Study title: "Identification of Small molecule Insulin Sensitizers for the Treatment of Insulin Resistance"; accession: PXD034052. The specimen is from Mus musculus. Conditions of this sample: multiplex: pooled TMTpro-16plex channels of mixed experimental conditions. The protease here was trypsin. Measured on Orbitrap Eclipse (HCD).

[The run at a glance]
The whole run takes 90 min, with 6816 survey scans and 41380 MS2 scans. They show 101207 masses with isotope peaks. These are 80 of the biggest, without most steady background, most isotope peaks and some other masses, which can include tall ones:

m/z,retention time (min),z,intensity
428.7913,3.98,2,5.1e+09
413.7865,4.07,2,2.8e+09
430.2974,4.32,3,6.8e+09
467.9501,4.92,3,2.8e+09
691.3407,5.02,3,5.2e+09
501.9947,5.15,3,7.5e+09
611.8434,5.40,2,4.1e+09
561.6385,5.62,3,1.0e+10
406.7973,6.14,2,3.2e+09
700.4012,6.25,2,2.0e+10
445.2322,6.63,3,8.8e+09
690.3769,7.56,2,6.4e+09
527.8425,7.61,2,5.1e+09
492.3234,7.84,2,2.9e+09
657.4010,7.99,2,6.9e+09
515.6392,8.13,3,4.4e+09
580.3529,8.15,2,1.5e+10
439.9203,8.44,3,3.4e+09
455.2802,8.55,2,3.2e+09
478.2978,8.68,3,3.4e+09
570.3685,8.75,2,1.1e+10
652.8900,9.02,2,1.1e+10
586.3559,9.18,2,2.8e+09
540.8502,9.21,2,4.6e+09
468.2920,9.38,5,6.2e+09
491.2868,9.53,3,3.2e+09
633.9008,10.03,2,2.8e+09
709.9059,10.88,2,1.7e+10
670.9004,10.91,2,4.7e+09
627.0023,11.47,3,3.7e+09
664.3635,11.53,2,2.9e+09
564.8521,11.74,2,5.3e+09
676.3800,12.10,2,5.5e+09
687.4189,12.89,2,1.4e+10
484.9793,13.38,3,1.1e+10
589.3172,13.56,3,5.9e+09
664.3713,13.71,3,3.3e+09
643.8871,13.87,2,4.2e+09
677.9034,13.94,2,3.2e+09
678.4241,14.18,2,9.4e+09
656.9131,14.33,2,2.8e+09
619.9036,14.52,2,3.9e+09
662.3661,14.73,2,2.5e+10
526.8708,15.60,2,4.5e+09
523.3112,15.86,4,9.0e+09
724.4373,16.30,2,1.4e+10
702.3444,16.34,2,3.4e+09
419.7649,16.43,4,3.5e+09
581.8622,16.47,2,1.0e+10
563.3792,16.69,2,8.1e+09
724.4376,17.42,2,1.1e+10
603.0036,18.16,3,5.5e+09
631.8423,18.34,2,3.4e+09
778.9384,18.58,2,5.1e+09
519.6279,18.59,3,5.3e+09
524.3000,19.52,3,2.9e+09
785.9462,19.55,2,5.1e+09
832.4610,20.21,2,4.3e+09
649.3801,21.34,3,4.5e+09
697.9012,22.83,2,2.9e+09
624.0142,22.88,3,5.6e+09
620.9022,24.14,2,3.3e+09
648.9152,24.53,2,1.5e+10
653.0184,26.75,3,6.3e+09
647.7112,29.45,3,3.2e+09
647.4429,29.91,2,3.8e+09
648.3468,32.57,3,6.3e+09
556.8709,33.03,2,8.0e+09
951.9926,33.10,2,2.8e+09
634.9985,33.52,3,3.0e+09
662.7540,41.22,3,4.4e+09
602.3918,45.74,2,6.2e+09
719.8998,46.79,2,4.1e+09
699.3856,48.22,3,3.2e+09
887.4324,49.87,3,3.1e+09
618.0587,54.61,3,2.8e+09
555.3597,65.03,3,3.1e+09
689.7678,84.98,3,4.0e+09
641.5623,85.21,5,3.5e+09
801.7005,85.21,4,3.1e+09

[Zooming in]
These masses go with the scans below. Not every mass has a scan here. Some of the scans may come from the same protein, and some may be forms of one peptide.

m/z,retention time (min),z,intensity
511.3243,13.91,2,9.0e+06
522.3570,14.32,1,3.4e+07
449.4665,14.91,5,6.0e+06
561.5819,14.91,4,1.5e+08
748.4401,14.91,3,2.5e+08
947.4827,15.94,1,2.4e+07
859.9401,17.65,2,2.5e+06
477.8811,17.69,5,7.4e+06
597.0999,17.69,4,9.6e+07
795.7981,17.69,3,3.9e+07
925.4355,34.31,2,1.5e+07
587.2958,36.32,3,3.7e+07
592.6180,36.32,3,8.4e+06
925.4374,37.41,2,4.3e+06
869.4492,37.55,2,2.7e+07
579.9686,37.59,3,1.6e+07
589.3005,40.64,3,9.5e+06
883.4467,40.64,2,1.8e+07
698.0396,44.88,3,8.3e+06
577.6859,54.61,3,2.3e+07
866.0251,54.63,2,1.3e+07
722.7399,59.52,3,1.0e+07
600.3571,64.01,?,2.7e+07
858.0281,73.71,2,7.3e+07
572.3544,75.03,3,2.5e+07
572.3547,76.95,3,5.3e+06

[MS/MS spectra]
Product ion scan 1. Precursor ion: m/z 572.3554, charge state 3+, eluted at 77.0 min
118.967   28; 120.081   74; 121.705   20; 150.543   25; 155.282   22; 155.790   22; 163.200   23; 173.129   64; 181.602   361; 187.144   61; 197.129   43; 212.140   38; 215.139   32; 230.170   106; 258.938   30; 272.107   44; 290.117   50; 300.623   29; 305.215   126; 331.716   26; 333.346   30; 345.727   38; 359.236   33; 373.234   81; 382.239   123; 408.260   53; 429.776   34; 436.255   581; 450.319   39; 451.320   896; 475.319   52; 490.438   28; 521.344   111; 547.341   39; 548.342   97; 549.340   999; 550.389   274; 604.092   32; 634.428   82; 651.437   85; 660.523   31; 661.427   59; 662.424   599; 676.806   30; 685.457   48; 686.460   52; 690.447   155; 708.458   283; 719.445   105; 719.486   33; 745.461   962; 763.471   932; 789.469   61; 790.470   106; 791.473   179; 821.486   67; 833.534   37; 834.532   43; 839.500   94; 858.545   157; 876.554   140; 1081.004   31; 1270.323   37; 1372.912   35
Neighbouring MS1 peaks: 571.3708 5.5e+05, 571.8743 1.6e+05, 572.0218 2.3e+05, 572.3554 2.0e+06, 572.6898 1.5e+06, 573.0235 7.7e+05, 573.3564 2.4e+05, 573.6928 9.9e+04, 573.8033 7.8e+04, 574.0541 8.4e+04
Top hit: [+304.2071]-MLITIMGTVK[+304.2071] - 90%
Source protein: Galectin-3 (Lgals3, P16110)
Assignments: 549.34 -> b2, 745.46 -> b4-H2O, 763.47 -> b4, 451.32 -> y1, 662.42 -> b3, 436.26 -> b1, 708.46 -> y4, 550.39 -> y2, 858.55 -> b5-H2O, 690.45 -> y4-H2O, 876.55 -> b5, 305.22 -> whole tag, 521.34 -> a2, 839.50 -> y5, 651.44 -> y3, 634.43 -> a3, 821.49 -> y5-H2O, 187.14 -> internal IT-CO, 408.26 -> a1, 290.12 -> internal MGT, 272.11 -> internal MGT-H2O, 197.13 -> internal IT-H2O, 345.73 -> y4-H2O²⁺, 215.14 -> internal IT

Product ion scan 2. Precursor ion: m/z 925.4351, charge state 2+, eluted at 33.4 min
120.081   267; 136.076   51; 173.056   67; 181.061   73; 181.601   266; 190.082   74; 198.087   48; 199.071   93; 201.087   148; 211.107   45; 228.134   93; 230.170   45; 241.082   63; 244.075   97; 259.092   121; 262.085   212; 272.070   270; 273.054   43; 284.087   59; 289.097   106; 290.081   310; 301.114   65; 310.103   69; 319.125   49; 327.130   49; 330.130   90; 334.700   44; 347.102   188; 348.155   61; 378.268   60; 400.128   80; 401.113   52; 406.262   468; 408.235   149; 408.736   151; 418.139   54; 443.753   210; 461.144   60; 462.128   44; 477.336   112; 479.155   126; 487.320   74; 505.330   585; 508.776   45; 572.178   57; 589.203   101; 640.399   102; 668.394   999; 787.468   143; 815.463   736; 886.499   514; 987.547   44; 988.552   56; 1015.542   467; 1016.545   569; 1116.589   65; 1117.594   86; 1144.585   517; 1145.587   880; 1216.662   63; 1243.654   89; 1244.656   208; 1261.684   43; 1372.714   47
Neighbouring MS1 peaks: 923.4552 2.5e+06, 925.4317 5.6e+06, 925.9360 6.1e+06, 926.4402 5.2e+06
Top hit: [+304.2071]-TVYFAEEVQC[+57.0215]EGN - 99%
Source protein: Cysteine and glycine-rich protein 1 (Csrp1, P97315)
Assignments: 668.39 -> b3, 815.46 -> b4, 505.33 -> b2, 1016.55 -> b6 M+1, 1144.59 -> b7, 886.50 -> b5, 406.26 -> b1, 1015.54 -> b6, 290.08 -> internal C[+57.0215]E, 272.07 -> internal C[+57.0215]E-H2O, 120.08 -> imm. F, 262.09 -> internal C[+57.0215]E-CO, 347.10 -> internal C[+57.0215]EG, 201.09 -> internal AE, 787.47 -> a4, 479.16 -> y4, 259.09 -> internal EE, 477.34 -> a2, 289.10 -> internal QC[+57.0215], 640.40 -> a3, 589.20 -> y5-H2O, 228.13 -> internal VQ, 330.13 -> internal AEE, 1243.65 -> b8, 1117.59 -> a7 M+1, 400.13 -> internal QC[+57.0215]E-H2O, 190.08 -> y2, 487.32 -> b2-H2O, 173.06 -> y2-NH3, 301.11 -> y3-H2O, 1116.59 -> a7, 241.08 -> internal EE-H2O, 348.16 -> internal FAE, 378.27 -> a1, 461.14 -> y4-H2O, 418.14 -> internal QC[+57.0215]E, 136.08 -> imm. Y, 319.13 -> y3, 462.13 -> y4-NH3, 987.55 -> a6

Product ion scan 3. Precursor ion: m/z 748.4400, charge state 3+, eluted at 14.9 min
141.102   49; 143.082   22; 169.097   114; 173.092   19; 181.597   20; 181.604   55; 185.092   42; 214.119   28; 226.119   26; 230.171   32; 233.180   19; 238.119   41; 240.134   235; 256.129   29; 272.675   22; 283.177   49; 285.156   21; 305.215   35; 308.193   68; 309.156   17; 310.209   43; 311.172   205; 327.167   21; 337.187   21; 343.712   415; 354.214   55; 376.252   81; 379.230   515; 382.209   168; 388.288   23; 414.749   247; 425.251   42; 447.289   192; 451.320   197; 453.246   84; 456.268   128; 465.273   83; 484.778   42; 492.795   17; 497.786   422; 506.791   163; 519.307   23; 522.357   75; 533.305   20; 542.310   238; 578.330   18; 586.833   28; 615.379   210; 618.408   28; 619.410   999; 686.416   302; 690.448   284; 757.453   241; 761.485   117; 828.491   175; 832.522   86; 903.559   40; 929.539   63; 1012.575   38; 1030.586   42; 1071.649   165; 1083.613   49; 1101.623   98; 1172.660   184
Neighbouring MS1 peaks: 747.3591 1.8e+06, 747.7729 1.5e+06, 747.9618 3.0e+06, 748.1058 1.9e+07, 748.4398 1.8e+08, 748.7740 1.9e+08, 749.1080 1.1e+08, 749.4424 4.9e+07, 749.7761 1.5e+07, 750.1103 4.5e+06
Top hit: [+304.2071]-AAPAAAATTAAPAAAAAPAK[+304.2071] - 99%
Source protein: Large ribosomal subunit protein uL10 (Rplp0, P14869)
Assignments: 619.41 -> y3, 686.42 -> b5, 690.45 -> y4, 757.45 -> b6, 240.13 -> internal APA, 615.38 -> b4, 311.17 -> internal APAA, 451.32 -> y1, 447.29 -> b2, 1172.66 -> b11, 828.49 -> b7, 382.21 -> internal PAAAA, 1071.65 -> y9, 761.49 -> y5, 169.10 -> internal AP, 1101.62 -> b10, 832.52 -> y6, 453.25 -> internal PAAAAA, 376.25 -> b1, 522.36 -> y2, 929.54 -> b8, 1083.61 -> b10-H2O, 141.10 -> internal AP-CO, 310.21 -> y3²⁺, 1030.59 -> b9, 903.56 -> y7, 1012.58 -> b9-H2O, 305.22 -> whole tag, 214.12 -> internal AAA, 143.08 -> internal AA, 285.16 -> internal AAAA, 173.09 -> internal AT

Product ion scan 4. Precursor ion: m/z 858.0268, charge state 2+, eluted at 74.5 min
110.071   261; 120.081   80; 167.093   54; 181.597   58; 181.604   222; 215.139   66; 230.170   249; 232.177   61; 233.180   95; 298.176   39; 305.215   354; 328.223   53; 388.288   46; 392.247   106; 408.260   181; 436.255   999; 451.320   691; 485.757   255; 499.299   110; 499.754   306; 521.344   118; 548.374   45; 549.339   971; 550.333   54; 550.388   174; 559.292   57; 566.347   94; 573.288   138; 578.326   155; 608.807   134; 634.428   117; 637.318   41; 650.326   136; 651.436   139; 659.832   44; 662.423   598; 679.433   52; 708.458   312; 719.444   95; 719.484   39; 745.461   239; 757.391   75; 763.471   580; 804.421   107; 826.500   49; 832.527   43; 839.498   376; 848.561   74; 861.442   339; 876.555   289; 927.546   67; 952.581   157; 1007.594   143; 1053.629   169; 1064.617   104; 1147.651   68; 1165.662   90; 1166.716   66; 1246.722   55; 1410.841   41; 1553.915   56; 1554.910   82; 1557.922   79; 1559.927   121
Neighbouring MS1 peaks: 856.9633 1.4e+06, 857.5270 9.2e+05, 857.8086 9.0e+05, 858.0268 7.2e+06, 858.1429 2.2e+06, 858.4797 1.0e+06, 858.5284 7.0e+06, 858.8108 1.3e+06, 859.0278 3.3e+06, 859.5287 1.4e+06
Same neutral mass as scan 1, in a different charge state, but 3 min earlier. Recurring here: scan 1's b3, b4, b5, y1, y2, y3, y4 and y5.
Top hit: [+304.2071]-MLITIMGTVK[+304.2071] - 90%
Source protein: Galectin-3 (Lgals3, P16110)
Assignments: 436.26 -> b1, 549.34 -> b2, 451.32 -> y1, 662.42 -> b3, 763.47 -> b4, 839.50 -> y5, 305.22 -> whole tag, 708.46 -> y4, 876.56 -> b5, 745.46 -> b4-H2O, 408.26 -> a1, 550.39 -> y2, 1053.63 -> y7, 952.58 -> y6, 1007.59 -> b6, 651.44 -> y3, 521.34 -> a2, 634.43 -> a3, 1064.62 -> b7, 1165.66 -> b8, 848.56 -> a5, 1147.65 -> b8-H2O, 1166.72 -> y8, 215.14 -> internal IT, 1246.72 -> b9-H2O, 328.22 -> internal LIT

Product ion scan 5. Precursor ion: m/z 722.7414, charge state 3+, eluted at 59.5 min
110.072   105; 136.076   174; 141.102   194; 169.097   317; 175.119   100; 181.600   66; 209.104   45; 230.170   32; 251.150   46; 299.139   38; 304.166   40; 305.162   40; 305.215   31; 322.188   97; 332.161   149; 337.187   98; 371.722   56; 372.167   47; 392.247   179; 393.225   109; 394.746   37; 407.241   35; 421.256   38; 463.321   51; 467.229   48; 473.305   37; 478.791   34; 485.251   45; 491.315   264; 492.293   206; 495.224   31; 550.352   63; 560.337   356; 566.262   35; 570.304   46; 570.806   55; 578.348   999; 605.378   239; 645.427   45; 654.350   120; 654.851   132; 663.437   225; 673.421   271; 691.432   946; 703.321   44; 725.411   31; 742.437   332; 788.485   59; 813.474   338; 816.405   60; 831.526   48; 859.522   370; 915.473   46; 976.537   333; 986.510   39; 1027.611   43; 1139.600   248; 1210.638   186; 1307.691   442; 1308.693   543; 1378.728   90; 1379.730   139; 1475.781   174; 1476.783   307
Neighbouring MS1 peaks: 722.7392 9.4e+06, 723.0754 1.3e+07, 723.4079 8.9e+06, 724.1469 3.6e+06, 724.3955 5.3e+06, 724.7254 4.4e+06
Top hit: [+304.2071]-SVSIPAPAYYAHLVAFR - 99%
Source protein: Protein argonaute-2 (Ago2, Q8CJG0) (or a close relative)
Assignments: 578.35 -> b3, 691.43 -> b4, 1308.69 -> y11 M+1, 1307.69 -> y11, 859.52 -> b6, 560.34 -> b3-H2O, 813.47 -> y7, 976.54 -> y8, 742.44 -> y6, 169.10 -> internal PA, 1476.78 -> y13 M+1, 673.42 -> b4-H2O, 491.32 -> b2, 1139.60 -> y9, 605.38 -> y5, 663.44 -> a4, 492.29 -> y4, 141.10 -> internal PA-CO, 1210.64 -> y10, 392.25 -> b1, 136.08 -> imm. Y, 1475.78 -> y13, 332.16 -> internal PAY, 1379.73 -> y12 M+1, 654.85 -> y11²⁺ M+1, 654.35 -> y11²⁺, 393.23 -> y3, 110.07 -> imm. H, 175.12 -> y1, 337.19 -> internal PAPA, 322.19 -> y2, 1378.73 -> y12, 550.35 -> a3, 788.49 -> b5, 371.72 -> y6²⁺, 570.81 -> y9²⁺ M+1, 463.32 -> a2, 831.53 -> a6, 372.17 -> internal YAH, 251.15 -> internal HL, 570.30 -> y9²⁺, 209.10 -> internal AH, 485.25 -> internal YAHL, 703.32 -> internal PAYYAH, 1027.61 -> b8, 305.16 -> y2-NH3, 421.26 -> internal AHLV, 473.31 -> b2-H2O, 407.24 -> y7²⁺, 566.26 -> internal PAYYA, 495.22 -> internal PAYY, 305.22 -> whole tag, 725.41 -> y6-NH3

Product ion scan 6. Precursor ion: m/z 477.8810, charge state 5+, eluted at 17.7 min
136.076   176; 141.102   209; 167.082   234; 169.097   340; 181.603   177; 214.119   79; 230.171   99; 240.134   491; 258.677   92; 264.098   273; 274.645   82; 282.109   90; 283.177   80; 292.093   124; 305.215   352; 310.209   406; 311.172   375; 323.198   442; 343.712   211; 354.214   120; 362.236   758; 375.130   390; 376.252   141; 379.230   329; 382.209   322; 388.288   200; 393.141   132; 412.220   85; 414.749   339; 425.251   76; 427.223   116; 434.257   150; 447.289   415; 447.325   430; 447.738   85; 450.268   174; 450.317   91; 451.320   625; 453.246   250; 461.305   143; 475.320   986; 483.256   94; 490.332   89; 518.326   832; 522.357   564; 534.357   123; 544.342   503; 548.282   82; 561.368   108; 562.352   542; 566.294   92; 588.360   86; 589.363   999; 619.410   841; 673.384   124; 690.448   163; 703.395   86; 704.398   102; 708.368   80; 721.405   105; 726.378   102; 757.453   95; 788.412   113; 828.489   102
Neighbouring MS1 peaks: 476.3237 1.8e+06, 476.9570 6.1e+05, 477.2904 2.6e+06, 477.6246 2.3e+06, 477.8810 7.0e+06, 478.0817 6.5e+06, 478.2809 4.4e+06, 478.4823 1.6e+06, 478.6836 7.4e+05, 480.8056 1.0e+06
Relative to scan 3, this peptide measures about 142.07 Da heavier. Recurring here: that scan's b1, b2, y1, y2, y3, y3²⁺ and y4. Shifted by that mass: scan 3's b4 to 757.45 (b6 here), b5 to 828.49 (b7 here).
Top hit: [+304.2071]-AAAAPAAAATTAAPAAAAAPAK[+304.2071] - 90%
Source protein: Large ribosomal subunit protein uL10 (Rplp0, P14869)
Assignments: 589.36 -> b4, 619.41 -> y3, 518.33 -> b3, 451.32 -> y1, 522.36 -> y2, 240.13 -> internal AAP, 447.29 -> b2, 310.21 -> y3²⁺, 311.17 -> internal AAAP, 305.22 -> whole tag, 382.21 -> internal PAAAA, 453.25 -> internal PAAAAA, 690.45 -> y4, 376.25 -> b1, 561.37 -> a4, 828.49 -> b7, 757.45 -> b6, 483.26 -> internal PAAAAT, 490.33 -> a3, 214.12 -> internal AAA

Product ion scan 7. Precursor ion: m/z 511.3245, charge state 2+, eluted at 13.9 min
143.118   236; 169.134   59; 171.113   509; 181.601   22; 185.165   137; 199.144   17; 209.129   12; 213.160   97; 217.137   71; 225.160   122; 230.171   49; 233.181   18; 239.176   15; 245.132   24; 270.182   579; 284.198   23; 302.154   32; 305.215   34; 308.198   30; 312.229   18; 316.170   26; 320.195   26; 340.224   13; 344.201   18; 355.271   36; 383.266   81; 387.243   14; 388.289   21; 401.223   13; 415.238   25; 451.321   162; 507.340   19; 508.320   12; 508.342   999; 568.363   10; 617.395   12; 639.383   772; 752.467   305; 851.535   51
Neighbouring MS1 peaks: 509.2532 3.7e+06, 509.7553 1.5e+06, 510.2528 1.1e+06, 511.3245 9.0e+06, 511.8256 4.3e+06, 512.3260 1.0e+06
Top hit: AVVLMGK[+304.2071] - 98%
Source protein: Large ribosomal subunit protein uL10 (Rplp0, P14869)
Assignments: 508.34 -> y2, 639.38 -> y3, 270.18 -> b3, 171.11 -> b2, 752.47 -> y4, 143.12 -> a2, 451.32 -> y1, 185.17 -> internal VL-CO, 213.16 -> internal VL, 383.27 -> b4, 217.14 -> internal LM-CO, 851.54 -> y5, 355.27 -> a4, 305.22 -> whole tag, 302.15 -> internal LMG, 245.13 -> internal LM, 344.20 -> internal VLM, 312.23 -> internal VVL, 199.14 -> internal VV, 401.22 -> internal VLMG

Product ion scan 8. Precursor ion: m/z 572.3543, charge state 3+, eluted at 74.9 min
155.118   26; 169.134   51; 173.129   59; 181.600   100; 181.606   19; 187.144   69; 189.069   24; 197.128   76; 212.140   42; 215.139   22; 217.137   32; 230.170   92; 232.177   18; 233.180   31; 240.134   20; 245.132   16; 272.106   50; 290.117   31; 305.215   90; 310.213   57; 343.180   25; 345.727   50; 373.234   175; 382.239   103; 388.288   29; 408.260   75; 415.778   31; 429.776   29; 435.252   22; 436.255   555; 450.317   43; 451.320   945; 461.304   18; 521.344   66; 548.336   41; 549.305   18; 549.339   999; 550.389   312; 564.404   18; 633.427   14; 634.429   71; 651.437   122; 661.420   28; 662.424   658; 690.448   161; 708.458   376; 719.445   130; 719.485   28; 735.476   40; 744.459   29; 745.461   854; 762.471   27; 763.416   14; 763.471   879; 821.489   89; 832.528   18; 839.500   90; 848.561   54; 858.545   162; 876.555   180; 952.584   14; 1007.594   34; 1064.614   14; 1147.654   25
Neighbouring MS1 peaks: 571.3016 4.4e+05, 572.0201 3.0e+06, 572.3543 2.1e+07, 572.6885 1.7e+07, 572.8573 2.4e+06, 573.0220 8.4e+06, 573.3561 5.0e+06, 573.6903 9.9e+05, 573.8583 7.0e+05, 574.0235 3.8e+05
Same neutral mass as scan 4, in a different charge state and at about the same time. The peaks in common include that scan's b6, b7, y1, y2, y3, y4, y5 and y6.
Top hit: [+304.2071]-MLITIMGTVK[+304.2071] - 90%
Source protein: Galectin-3 (Lgals3, P16110)
Assignments: 549.34 -> b2, 451.32 -> y1, 763.47 -> b4, 745.46 -> b4-H2O, 662.42 -> b3, 436.26 -> b1, 708.46 -> y4, 550.39 -> y2, 876.56 -> b5, 858.55 -> b5-H2O, 690.45 -> y4-H2O, 651.44 -> y3, 305.22 -> whole tag, 839.50 -> y5, 821.49 -> y5-H2O, 197.13 -> internal IT-H2O, 408.26 -> a1, 634.43 -> a3, 187.14 -> internal IT-CO, 521.34 -> a2, 848.56 -> a5, 345.73 -> y4-H2O²⁺, 272.11 -> internal MGT-H2O, 735.48 -> a4, 1007.59 -> b6, 217.14 -> internal IM-CO, 290.12 -> internal MGT, 1147.65 -> b8-H2O, 189.07 -> internal MG, 215.14 -> internal IT, 245.13 -> internal IM, 952.58 -> y6, 1064.61 -> b7, 633.43 -> y3-H2O

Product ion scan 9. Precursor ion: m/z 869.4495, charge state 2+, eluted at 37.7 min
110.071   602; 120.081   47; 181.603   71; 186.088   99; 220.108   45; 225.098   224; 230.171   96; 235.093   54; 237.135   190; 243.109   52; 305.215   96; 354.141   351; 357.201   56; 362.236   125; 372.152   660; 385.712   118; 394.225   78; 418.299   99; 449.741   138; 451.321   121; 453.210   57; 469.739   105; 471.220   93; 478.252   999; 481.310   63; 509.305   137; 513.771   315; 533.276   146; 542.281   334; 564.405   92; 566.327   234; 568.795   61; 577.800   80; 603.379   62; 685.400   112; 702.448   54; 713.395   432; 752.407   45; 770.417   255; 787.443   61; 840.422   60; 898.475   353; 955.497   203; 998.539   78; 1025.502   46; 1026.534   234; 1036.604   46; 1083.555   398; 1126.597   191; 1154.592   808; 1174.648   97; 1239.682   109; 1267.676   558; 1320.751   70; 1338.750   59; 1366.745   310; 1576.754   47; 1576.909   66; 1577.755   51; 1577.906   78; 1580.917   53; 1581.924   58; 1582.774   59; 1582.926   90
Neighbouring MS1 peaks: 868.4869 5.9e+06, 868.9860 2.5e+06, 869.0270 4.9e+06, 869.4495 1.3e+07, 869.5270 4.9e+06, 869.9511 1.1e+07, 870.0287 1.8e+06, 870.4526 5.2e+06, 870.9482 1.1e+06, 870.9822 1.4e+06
Top hit: [+304.2071]-GFGFGQGAGALVHSE - 99%
Source protein: Cysteine and glycine-rich protein 1 (Csrp1, P97315)
Assignments: 1154.59 -> b10, 372.15 -> y3, 110.07 -> imm. H, 1267.68 -> b11, 713.40 -> b4, 1083.56 -> b9, 898.48 -> b6, 354.14 -> y3-H2O, 1366.75 -> b12, 770.42 -> b5, 1026.53 -> b8, 566.33 -> b3, 225.10 -> internal HS, 955.50 -> b7, 1126.60 -> a10, 237.14 -> internal VH, 509.31 -> b2, 362.24 -> b1, 685.40 -> a4, 1239.68 -> a11, 186.09 -> internal GQ, 305.22 -> whole tag, 471.22 -> y4, 998.54 -> a8, 481.31 -> a2, 840.42 -> y9, 1338.75 -> a12, 453.21 -> y4-H2O, 235.09 -> y2, 243.11 -> internal GQG, 120.08 -> imm. F, 1025.50 -> y11, 752.41 -> b13²⁺

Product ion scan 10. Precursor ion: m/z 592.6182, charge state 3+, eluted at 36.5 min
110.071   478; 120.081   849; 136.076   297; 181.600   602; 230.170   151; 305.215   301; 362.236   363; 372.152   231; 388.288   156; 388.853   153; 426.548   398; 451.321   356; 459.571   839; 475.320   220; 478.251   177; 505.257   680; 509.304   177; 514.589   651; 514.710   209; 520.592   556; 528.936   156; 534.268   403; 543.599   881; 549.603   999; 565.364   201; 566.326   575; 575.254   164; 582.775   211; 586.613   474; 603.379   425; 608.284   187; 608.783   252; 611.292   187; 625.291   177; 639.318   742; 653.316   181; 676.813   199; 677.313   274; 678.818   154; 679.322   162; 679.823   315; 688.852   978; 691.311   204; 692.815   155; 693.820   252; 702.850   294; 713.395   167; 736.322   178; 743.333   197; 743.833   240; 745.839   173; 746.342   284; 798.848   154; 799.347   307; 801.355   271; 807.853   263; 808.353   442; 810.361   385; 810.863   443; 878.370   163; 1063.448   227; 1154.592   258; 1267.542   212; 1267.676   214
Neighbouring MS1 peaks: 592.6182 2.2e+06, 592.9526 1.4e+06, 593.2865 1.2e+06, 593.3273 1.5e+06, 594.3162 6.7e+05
Top hit: [+304.2071]-GFGFGQGAGALVHSE with a calcium ion in place of two protons (+37.947 Da) (unlocalised) - 50%
Source protein: Cysteine and glycine-rich protein 1 (Csrp1, P97315), if the peptide is right
Assignments: 120.08 -> imm. F, 566.33 -> b3, 110.07 -> imm. H, 586.61 -> precursor-H2O³⁺, 362.24 -> b1, 305.22 -> whole tag, 1154.59 -> b10, 1063.45 -> y11, 1267.68 -> b11, 1267.54 -> y13, 509.30 -> b2, 713.40 -> b4, 878.37 -> y9

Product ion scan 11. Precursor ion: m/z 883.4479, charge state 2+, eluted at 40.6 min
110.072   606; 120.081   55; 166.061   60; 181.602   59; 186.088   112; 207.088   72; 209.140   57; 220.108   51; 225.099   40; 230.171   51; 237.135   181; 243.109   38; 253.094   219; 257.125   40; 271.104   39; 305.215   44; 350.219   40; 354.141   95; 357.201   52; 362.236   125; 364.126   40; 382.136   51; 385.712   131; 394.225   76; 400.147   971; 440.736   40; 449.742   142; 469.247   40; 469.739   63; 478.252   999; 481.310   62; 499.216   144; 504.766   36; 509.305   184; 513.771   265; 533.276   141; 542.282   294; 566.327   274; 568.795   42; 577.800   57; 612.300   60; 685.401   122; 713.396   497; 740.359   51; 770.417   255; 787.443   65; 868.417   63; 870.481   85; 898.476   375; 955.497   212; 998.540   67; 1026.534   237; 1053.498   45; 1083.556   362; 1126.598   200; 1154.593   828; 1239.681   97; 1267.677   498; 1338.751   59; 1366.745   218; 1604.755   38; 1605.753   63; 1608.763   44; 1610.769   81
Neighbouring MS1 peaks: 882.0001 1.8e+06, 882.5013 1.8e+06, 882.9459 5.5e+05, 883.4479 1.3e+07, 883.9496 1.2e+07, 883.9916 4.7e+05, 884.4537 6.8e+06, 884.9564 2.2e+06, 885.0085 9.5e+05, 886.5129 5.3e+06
Compared with scan 9, this peptide measures about 28.00 Da heavier. The peaks in common include scan 9's b5, b6, b7, b8, b9, b10, b11 and b12. Shifted by that mass: scan 9's y3 to 400.15, y4 to 499.22, y9 to 868.42, y11 to 1053.50.
Top hit: [+304.2071]-GFGFGQGAGALVHS[+27.9949]E - 90%
Source protein: Cysteine and glycine-rich protein 1 (Csrp1, P97315)
Assignments: 400.15 -> y3, 1154.59 -> b10, 110.07 -> imm. H, 1267.68 -> b11, 713.40 -> b4, 898.48 -> b6, 1083.56 -> b9, 566.33 -> b3, 770.42 -> b5, 1026.53 -> b8, 253.09 -> internal HS[+27.9949], 1366.75 -> b12, 955.50 -> b7, 1126.60 -> a10, 509.31 -> b2, 237.14 -> internal VH, 499.22 -> y4, 362.24 -> b1, 685.40 -> a4, 186.09 -> internal GQ, 1239.68 -> a11, 870.48 -> a6, 998.54 -> a8, 868.42 -> y9, 481.31 -> a2, 612.30 -> y5, 1338.75 -> a12, 209.14 -> internal VH-CO, 120.08 -> imm. F, 382.14 -> y3-H2O, 740.36 -> y7, 1053.50 -> y11, 305.22 -> whole tag, 350.22 -> internal LVH, 225.10 -> internal HS[+27.9949]-CO, 257.13 -> internal QGA, 243.11 -> internal GQG

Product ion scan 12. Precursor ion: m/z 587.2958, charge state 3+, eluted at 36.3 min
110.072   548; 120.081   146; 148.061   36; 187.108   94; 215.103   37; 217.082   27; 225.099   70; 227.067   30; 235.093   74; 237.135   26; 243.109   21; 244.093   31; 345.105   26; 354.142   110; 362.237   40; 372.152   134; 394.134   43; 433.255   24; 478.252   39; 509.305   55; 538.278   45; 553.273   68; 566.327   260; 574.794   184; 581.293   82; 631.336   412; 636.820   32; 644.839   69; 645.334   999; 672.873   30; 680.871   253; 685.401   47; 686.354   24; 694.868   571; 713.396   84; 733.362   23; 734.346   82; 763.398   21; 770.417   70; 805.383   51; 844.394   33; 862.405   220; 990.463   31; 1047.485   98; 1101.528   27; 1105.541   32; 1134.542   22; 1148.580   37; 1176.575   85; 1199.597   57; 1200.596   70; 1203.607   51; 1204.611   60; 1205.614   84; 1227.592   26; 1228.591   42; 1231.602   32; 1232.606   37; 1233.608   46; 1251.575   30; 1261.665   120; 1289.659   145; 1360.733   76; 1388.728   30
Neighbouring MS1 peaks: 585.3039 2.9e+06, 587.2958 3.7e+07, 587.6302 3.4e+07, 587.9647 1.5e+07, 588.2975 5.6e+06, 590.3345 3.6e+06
Top hit: unassigned

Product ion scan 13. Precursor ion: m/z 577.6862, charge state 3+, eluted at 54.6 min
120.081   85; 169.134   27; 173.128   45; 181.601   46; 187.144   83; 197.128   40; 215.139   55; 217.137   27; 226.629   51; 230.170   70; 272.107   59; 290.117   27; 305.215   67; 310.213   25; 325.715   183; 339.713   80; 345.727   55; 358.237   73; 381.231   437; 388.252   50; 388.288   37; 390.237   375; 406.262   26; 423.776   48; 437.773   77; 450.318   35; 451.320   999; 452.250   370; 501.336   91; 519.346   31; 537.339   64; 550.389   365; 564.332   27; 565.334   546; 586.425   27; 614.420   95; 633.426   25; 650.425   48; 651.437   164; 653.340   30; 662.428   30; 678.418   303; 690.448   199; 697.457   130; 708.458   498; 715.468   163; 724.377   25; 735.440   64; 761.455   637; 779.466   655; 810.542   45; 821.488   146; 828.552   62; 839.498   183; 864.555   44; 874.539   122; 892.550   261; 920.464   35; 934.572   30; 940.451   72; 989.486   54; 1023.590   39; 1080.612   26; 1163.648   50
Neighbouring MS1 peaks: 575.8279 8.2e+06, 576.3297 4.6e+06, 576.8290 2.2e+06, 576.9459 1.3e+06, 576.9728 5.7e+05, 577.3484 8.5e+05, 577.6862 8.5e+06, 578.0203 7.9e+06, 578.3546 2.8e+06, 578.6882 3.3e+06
Compared with scan 1, this peptide measures about 15.99 Da heavier. Recurring here: scan 1's y1, y2, y3, y4 and y5. Moved by the same mass: that scan's b1 to 452.25, b2 to 565.33, b3 to 678.42, b4 to 779.47, b5 to 892.55.
Top hit: [+304.2071]-M[+15.9949]LITIMGTVK[+304.2071] - 90%
Source protein: Galectin-3 (Lgals3, P16110)
Assignments: 451.32 -> y1, 779.47 -> b4, 761.46 -> b4-H2O, 565.33 -> b2, 708.46 -> y4, 452.25 -> b1, 550.39 -> y2, 678.42 -> b3, 892.55 -> b5, 690.45 -> y4-H2O, 839.50 -> y5, 651.44 -> y3, 715.47 -> b4-CH4SO, 821.49 -> y5-H2O, 874.54 -> b5-H2O, 614.42 -> b3-CH4SO, 501.34 -> b2-CH4SO, 187.14 -> internal IT-CO, 305.22 -> whole tag, 537.34 -> a2, 828.55 -> b5-CH4SO, 272.11 -> internal MGT-H2O, 345.73 -> y4-H2O²⁺, 215.14 -> internal IT, 1163.65 -> b8-H2O, 650.43 -> a3, 864.56 -> a5, 197.13 -> internal IT-H2O, 1023.59 -> b6, 934.57 -> y6-H2O, 290.12 -> internal MGT, 1080.61 -> b7, 633.43 -> y3-H2O

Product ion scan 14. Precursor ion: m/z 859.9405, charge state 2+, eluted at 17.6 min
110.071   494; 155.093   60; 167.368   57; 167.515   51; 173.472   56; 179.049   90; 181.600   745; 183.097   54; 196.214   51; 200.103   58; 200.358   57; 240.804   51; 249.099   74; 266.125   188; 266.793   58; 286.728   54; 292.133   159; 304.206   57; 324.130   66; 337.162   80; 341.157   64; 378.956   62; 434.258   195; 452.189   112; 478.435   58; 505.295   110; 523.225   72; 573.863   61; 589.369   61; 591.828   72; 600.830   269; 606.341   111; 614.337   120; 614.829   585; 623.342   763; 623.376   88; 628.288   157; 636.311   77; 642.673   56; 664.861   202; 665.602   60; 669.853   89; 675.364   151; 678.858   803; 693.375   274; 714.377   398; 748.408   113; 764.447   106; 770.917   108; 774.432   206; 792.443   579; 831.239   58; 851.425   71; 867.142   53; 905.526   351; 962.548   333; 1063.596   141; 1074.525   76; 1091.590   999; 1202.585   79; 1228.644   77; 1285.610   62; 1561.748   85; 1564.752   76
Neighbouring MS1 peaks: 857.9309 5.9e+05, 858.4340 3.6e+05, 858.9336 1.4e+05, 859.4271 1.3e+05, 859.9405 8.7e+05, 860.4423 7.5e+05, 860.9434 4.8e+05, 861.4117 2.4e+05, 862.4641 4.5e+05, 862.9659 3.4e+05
Top hit: [+304.2071]-EATSVLGEHQALC[+57.0215] - 99%
Source protein: Glutamate--cysteine ligase catalytic subunit (Gclc, P97494)
Assignments: 1091.59 -> b8, 678.86 -> b10²⁺, 614.83 -> b9²⁺, 792.44 -> b5, 110.07 -> imm. H, 714.38 -> b11²⁺, 905.53 -> b6, 962.55 -> b7, 693.38 -> b4, 774.43 -> b5-H2O, 434.26 -> b1, 266.13 -> internal HQ, 292.13 -> y2, 628.29 -> y5, 675.36 -> b4-H2O, 1063.60 -> a8, 452.19 -> internal GEHQ, 606.34 -> b3, 505.30 -> b2, 770.92 -> b12²⁺, 764.45 -> a5, 179.05 -> y1, 669.85 -> b10-H2O²⁺, 337.16 -> internal HQA, 1228.64 -> b9, 851.43 -> precursor-NH3²⁺, 324.13 -> internal GEH, 1285.61 -> y12, 200.10 -> internal QA

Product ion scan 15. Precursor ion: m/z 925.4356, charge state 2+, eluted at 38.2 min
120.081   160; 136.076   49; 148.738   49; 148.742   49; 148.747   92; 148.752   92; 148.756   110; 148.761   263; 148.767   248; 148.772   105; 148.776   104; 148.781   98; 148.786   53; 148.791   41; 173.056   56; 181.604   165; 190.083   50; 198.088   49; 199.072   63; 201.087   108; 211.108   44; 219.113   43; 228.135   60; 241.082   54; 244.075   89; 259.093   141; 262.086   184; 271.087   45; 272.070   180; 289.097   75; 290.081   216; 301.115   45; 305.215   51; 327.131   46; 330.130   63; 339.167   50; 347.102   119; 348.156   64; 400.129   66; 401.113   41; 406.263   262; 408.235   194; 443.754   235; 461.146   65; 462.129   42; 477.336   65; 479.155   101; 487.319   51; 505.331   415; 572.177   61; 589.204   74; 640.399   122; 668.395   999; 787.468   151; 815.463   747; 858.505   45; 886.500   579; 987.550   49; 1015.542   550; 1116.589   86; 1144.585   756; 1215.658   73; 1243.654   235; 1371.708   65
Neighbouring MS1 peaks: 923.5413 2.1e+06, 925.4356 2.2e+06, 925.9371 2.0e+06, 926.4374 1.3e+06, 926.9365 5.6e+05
Same precursor as scan 2, but 5 min later. Recurring here: scan 2's b3, b4, b5, b6, b7, b8, y2 and y4.
Top hit: [+304.2071]-TVYFAEEVQC[+57.0215]EGN - 99%
Source protein: Cysteine and glycine-rich protein 1 (Csrp1, P97315)
Assignments: 668.40 -> b3, 1144.59 -> b7, 815.46 -> b4, 886.50 -> b5, 1015.54 -> b6, 505.33 -> b2, 406.26 -> b1, 1243.65 -> b8, 290.08 -> internal C[+57.0215]E, 262.09 -> internal C[+57.0215]E-CO, 272.07 -> internal C[+57.0215]E-H2O, 120.08 -> imm. F, 787.47 -> a4, 259.09 -> internal EE, 640.40 -> a3, 347.10 -> internal C[+57.0215]EG, 201.09 -> internal AE, 479.16 -> y4, 1116.59 -> a7, 289.10 -> internal QC[+57.0215], 589.20 -> y5-H2O, 1215.66 -> a8, 477.34 -> a2, 461.15 -> y4-H2O, 1371.71 -> b9, 348.16 -> internal FAE, 330.13 -> internal AEE, 228.14 -> internal VQ, 173.06 -> y2-NH3, 241.08 -> internal EE-H2O, 487.32 -> b2-H2O, 305.22 -> whole tag, 190.08 -> y2, 987.55 -> a6, 136.08 -> imm. Y, 301.12 -> y3-H2O, 858.51 -> a5, 219.11 -> internal FA, 462.13 -> y4-NH3

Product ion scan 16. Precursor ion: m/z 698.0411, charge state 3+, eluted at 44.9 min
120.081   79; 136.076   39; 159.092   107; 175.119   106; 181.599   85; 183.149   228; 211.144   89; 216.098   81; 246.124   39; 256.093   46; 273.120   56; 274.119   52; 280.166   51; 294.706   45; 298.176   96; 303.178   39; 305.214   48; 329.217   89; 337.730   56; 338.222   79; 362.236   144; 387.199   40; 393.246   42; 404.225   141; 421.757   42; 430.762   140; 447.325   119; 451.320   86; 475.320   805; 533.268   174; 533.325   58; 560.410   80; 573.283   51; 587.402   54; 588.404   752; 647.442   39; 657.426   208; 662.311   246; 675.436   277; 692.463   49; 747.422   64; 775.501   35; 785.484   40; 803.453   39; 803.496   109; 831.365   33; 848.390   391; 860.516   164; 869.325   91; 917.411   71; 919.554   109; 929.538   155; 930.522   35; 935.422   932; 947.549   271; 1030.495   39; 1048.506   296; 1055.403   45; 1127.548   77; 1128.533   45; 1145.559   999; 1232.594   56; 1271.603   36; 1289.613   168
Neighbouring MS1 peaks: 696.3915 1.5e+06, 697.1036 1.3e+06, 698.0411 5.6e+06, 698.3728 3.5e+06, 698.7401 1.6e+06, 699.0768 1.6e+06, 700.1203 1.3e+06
Top hit: [+304.2071]-GLLSQGSPLSWEETQR - 99%
Source protein: Glutamate--cysteine ligase catalytic subunit (Gclc, P97494)
Assignments: 1145.56 -> y9, 935.42 -> y7, 475.32 -> b2, 588.40 -> b3, 848.39 -> y6, 1048.51 -> y8, 675.44 -> b4, 947.55 -> b7, 662.31 -> y5, 183.15 -> internal PL-CO, 657.43 -> b4-H2O, 533.27 -> y4, 1289.61 -> y11, 860.52 -> b6, 929.54 -> b7-H2O, 362.24 -> b1, 404.23 -> y3, 447.33 -> a2, 919.55 -> a7, 803.50 -> b5, 159.09 -> imm. W, 175.12 -> y1, 298.18 -> internal SPL, 211.14 -> internal PL, 216.10 -> internal SQ, 560.41 -> a3, 1127.55 -> y9-H2O, 917.41 -> y7-H2O, 273.12 -> internal SQG, 1232.59 -> y10, 274.12 -> internal SW, 280.17 -> internal SPL-H2O, 573.28 -> y9²⁺, 305.21 -> whole tag, 1128.53 -> y9-NH3, 785.48 -> b5-H2O, 387.20 -> y3-NH3, 246.12 -> internal SW-CO, 303.18 -> y2, 1030.50 -> y8-H2O, 647.44 -> a4, 1271.60 -> y11-H2O, 930.52 -> b7-NH3, 775.50 -> a5, 831.37 -> y6-NH3

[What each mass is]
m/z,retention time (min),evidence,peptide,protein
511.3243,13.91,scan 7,AVVLMGK[+304.2071],Rplp0
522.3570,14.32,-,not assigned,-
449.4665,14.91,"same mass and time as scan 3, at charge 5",[+304.2071]-AAPAAAATTAAPAAAAAPAK[+304.2071],Rplp0
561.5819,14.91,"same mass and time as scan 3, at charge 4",[+304.2071]-AAPAAAATTAAPAAAAAPAK[+304.2071],Rplp0
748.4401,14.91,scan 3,[+304.2071]-AAPAAAATTAAPAAAAAPAK[+304.2071],Rplp0
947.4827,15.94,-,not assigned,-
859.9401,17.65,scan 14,[+304.2071]-EATSVLGEHQALC[+57.0215],Gclc
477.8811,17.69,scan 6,[+304.2071]-AAAAPAAAATTAAPAAAAAPAK[+304.2071],Rplp0
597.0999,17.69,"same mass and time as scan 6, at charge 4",[+304.2071]-AAAAPAAAATTAAPAAAAAPAK[+304.2071],Rplp0
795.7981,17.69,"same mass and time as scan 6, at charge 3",[+304.2071]-AAAAPAAAATTAAPAAAAAPAK[+304.2071],Rplp0
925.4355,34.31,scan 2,[+304.2071]-TVYFAEEVQC[+57.0215]EGN,Csrp1
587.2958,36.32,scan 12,not assigned,-
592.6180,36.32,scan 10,[+304.2071]-GFGFGQGAGALVHSE + a calcium ion in place of two protons (+37.947 Da) (site open) (only a guess),"Csrp1, if the peptide is right"
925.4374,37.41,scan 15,[+304.2071]-TVYFAEEVQC[+57.0215]EGN,Csrp1
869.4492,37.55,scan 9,[+304.2071]-GFGFGQGAGALVHSE,Csrp1
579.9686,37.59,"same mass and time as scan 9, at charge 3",[+304.2071]-GFGFGQGAGALVHSE,Csrp1
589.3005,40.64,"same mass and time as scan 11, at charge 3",[+304.2071]-GFGFGQGAGALVHS[+27.9949]E,Csrp1
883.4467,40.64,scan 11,[+304.2071]-GFGFGQGAGALVHS[+27.9949]E,Csrp1
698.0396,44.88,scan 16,[+304.2071]-GLLSQGSPLSWEETQR,Gclc
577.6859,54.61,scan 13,[+304.2071]-M[+15.9949]LITIMGTVK[+304.2071],Lgals3
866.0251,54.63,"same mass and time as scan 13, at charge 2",[+304.2071]-M[+15.9949]LITIMGTVK[+304.2071],Lgals3
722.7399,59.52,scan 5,[+304.2071]-SVSIPAPAYYAHLVAFR,Ago2 (or a close relative)
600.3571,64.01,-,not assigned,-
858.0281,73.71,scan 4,[+304.2071]-MLITIMGTVK[+304.2071],Lgals3
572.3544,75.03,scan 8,[+304.2071]-MLITIMGTVK[+304.2071],Lgals3
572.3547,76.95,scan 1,[+304.2071]-MLITIMGTVK[+304.2071],Lgals3

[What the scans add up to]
- Scans 2, 9, 11 and 15: 2 peptides of Cysteine and glycine-rich protein 1 (Csrp1, P97315). These scans cover residues 16-28 and 179-193 of its 193 residues. Scan 10 may belong here too.
- Scans 3, 6 and 7: 3 peptides of Large ribosomal subunit protein uL10 (Rplp0, P14869). These scans cover residues 51-57 and 276-297 of its 317 residues.
- Scans 14 and 16: 2 peptides of Glutamate--cysteine ligase catalytic subunit (Gclc, P97494). These scans cover residues 2-17 and 130-142 of its 637 residues.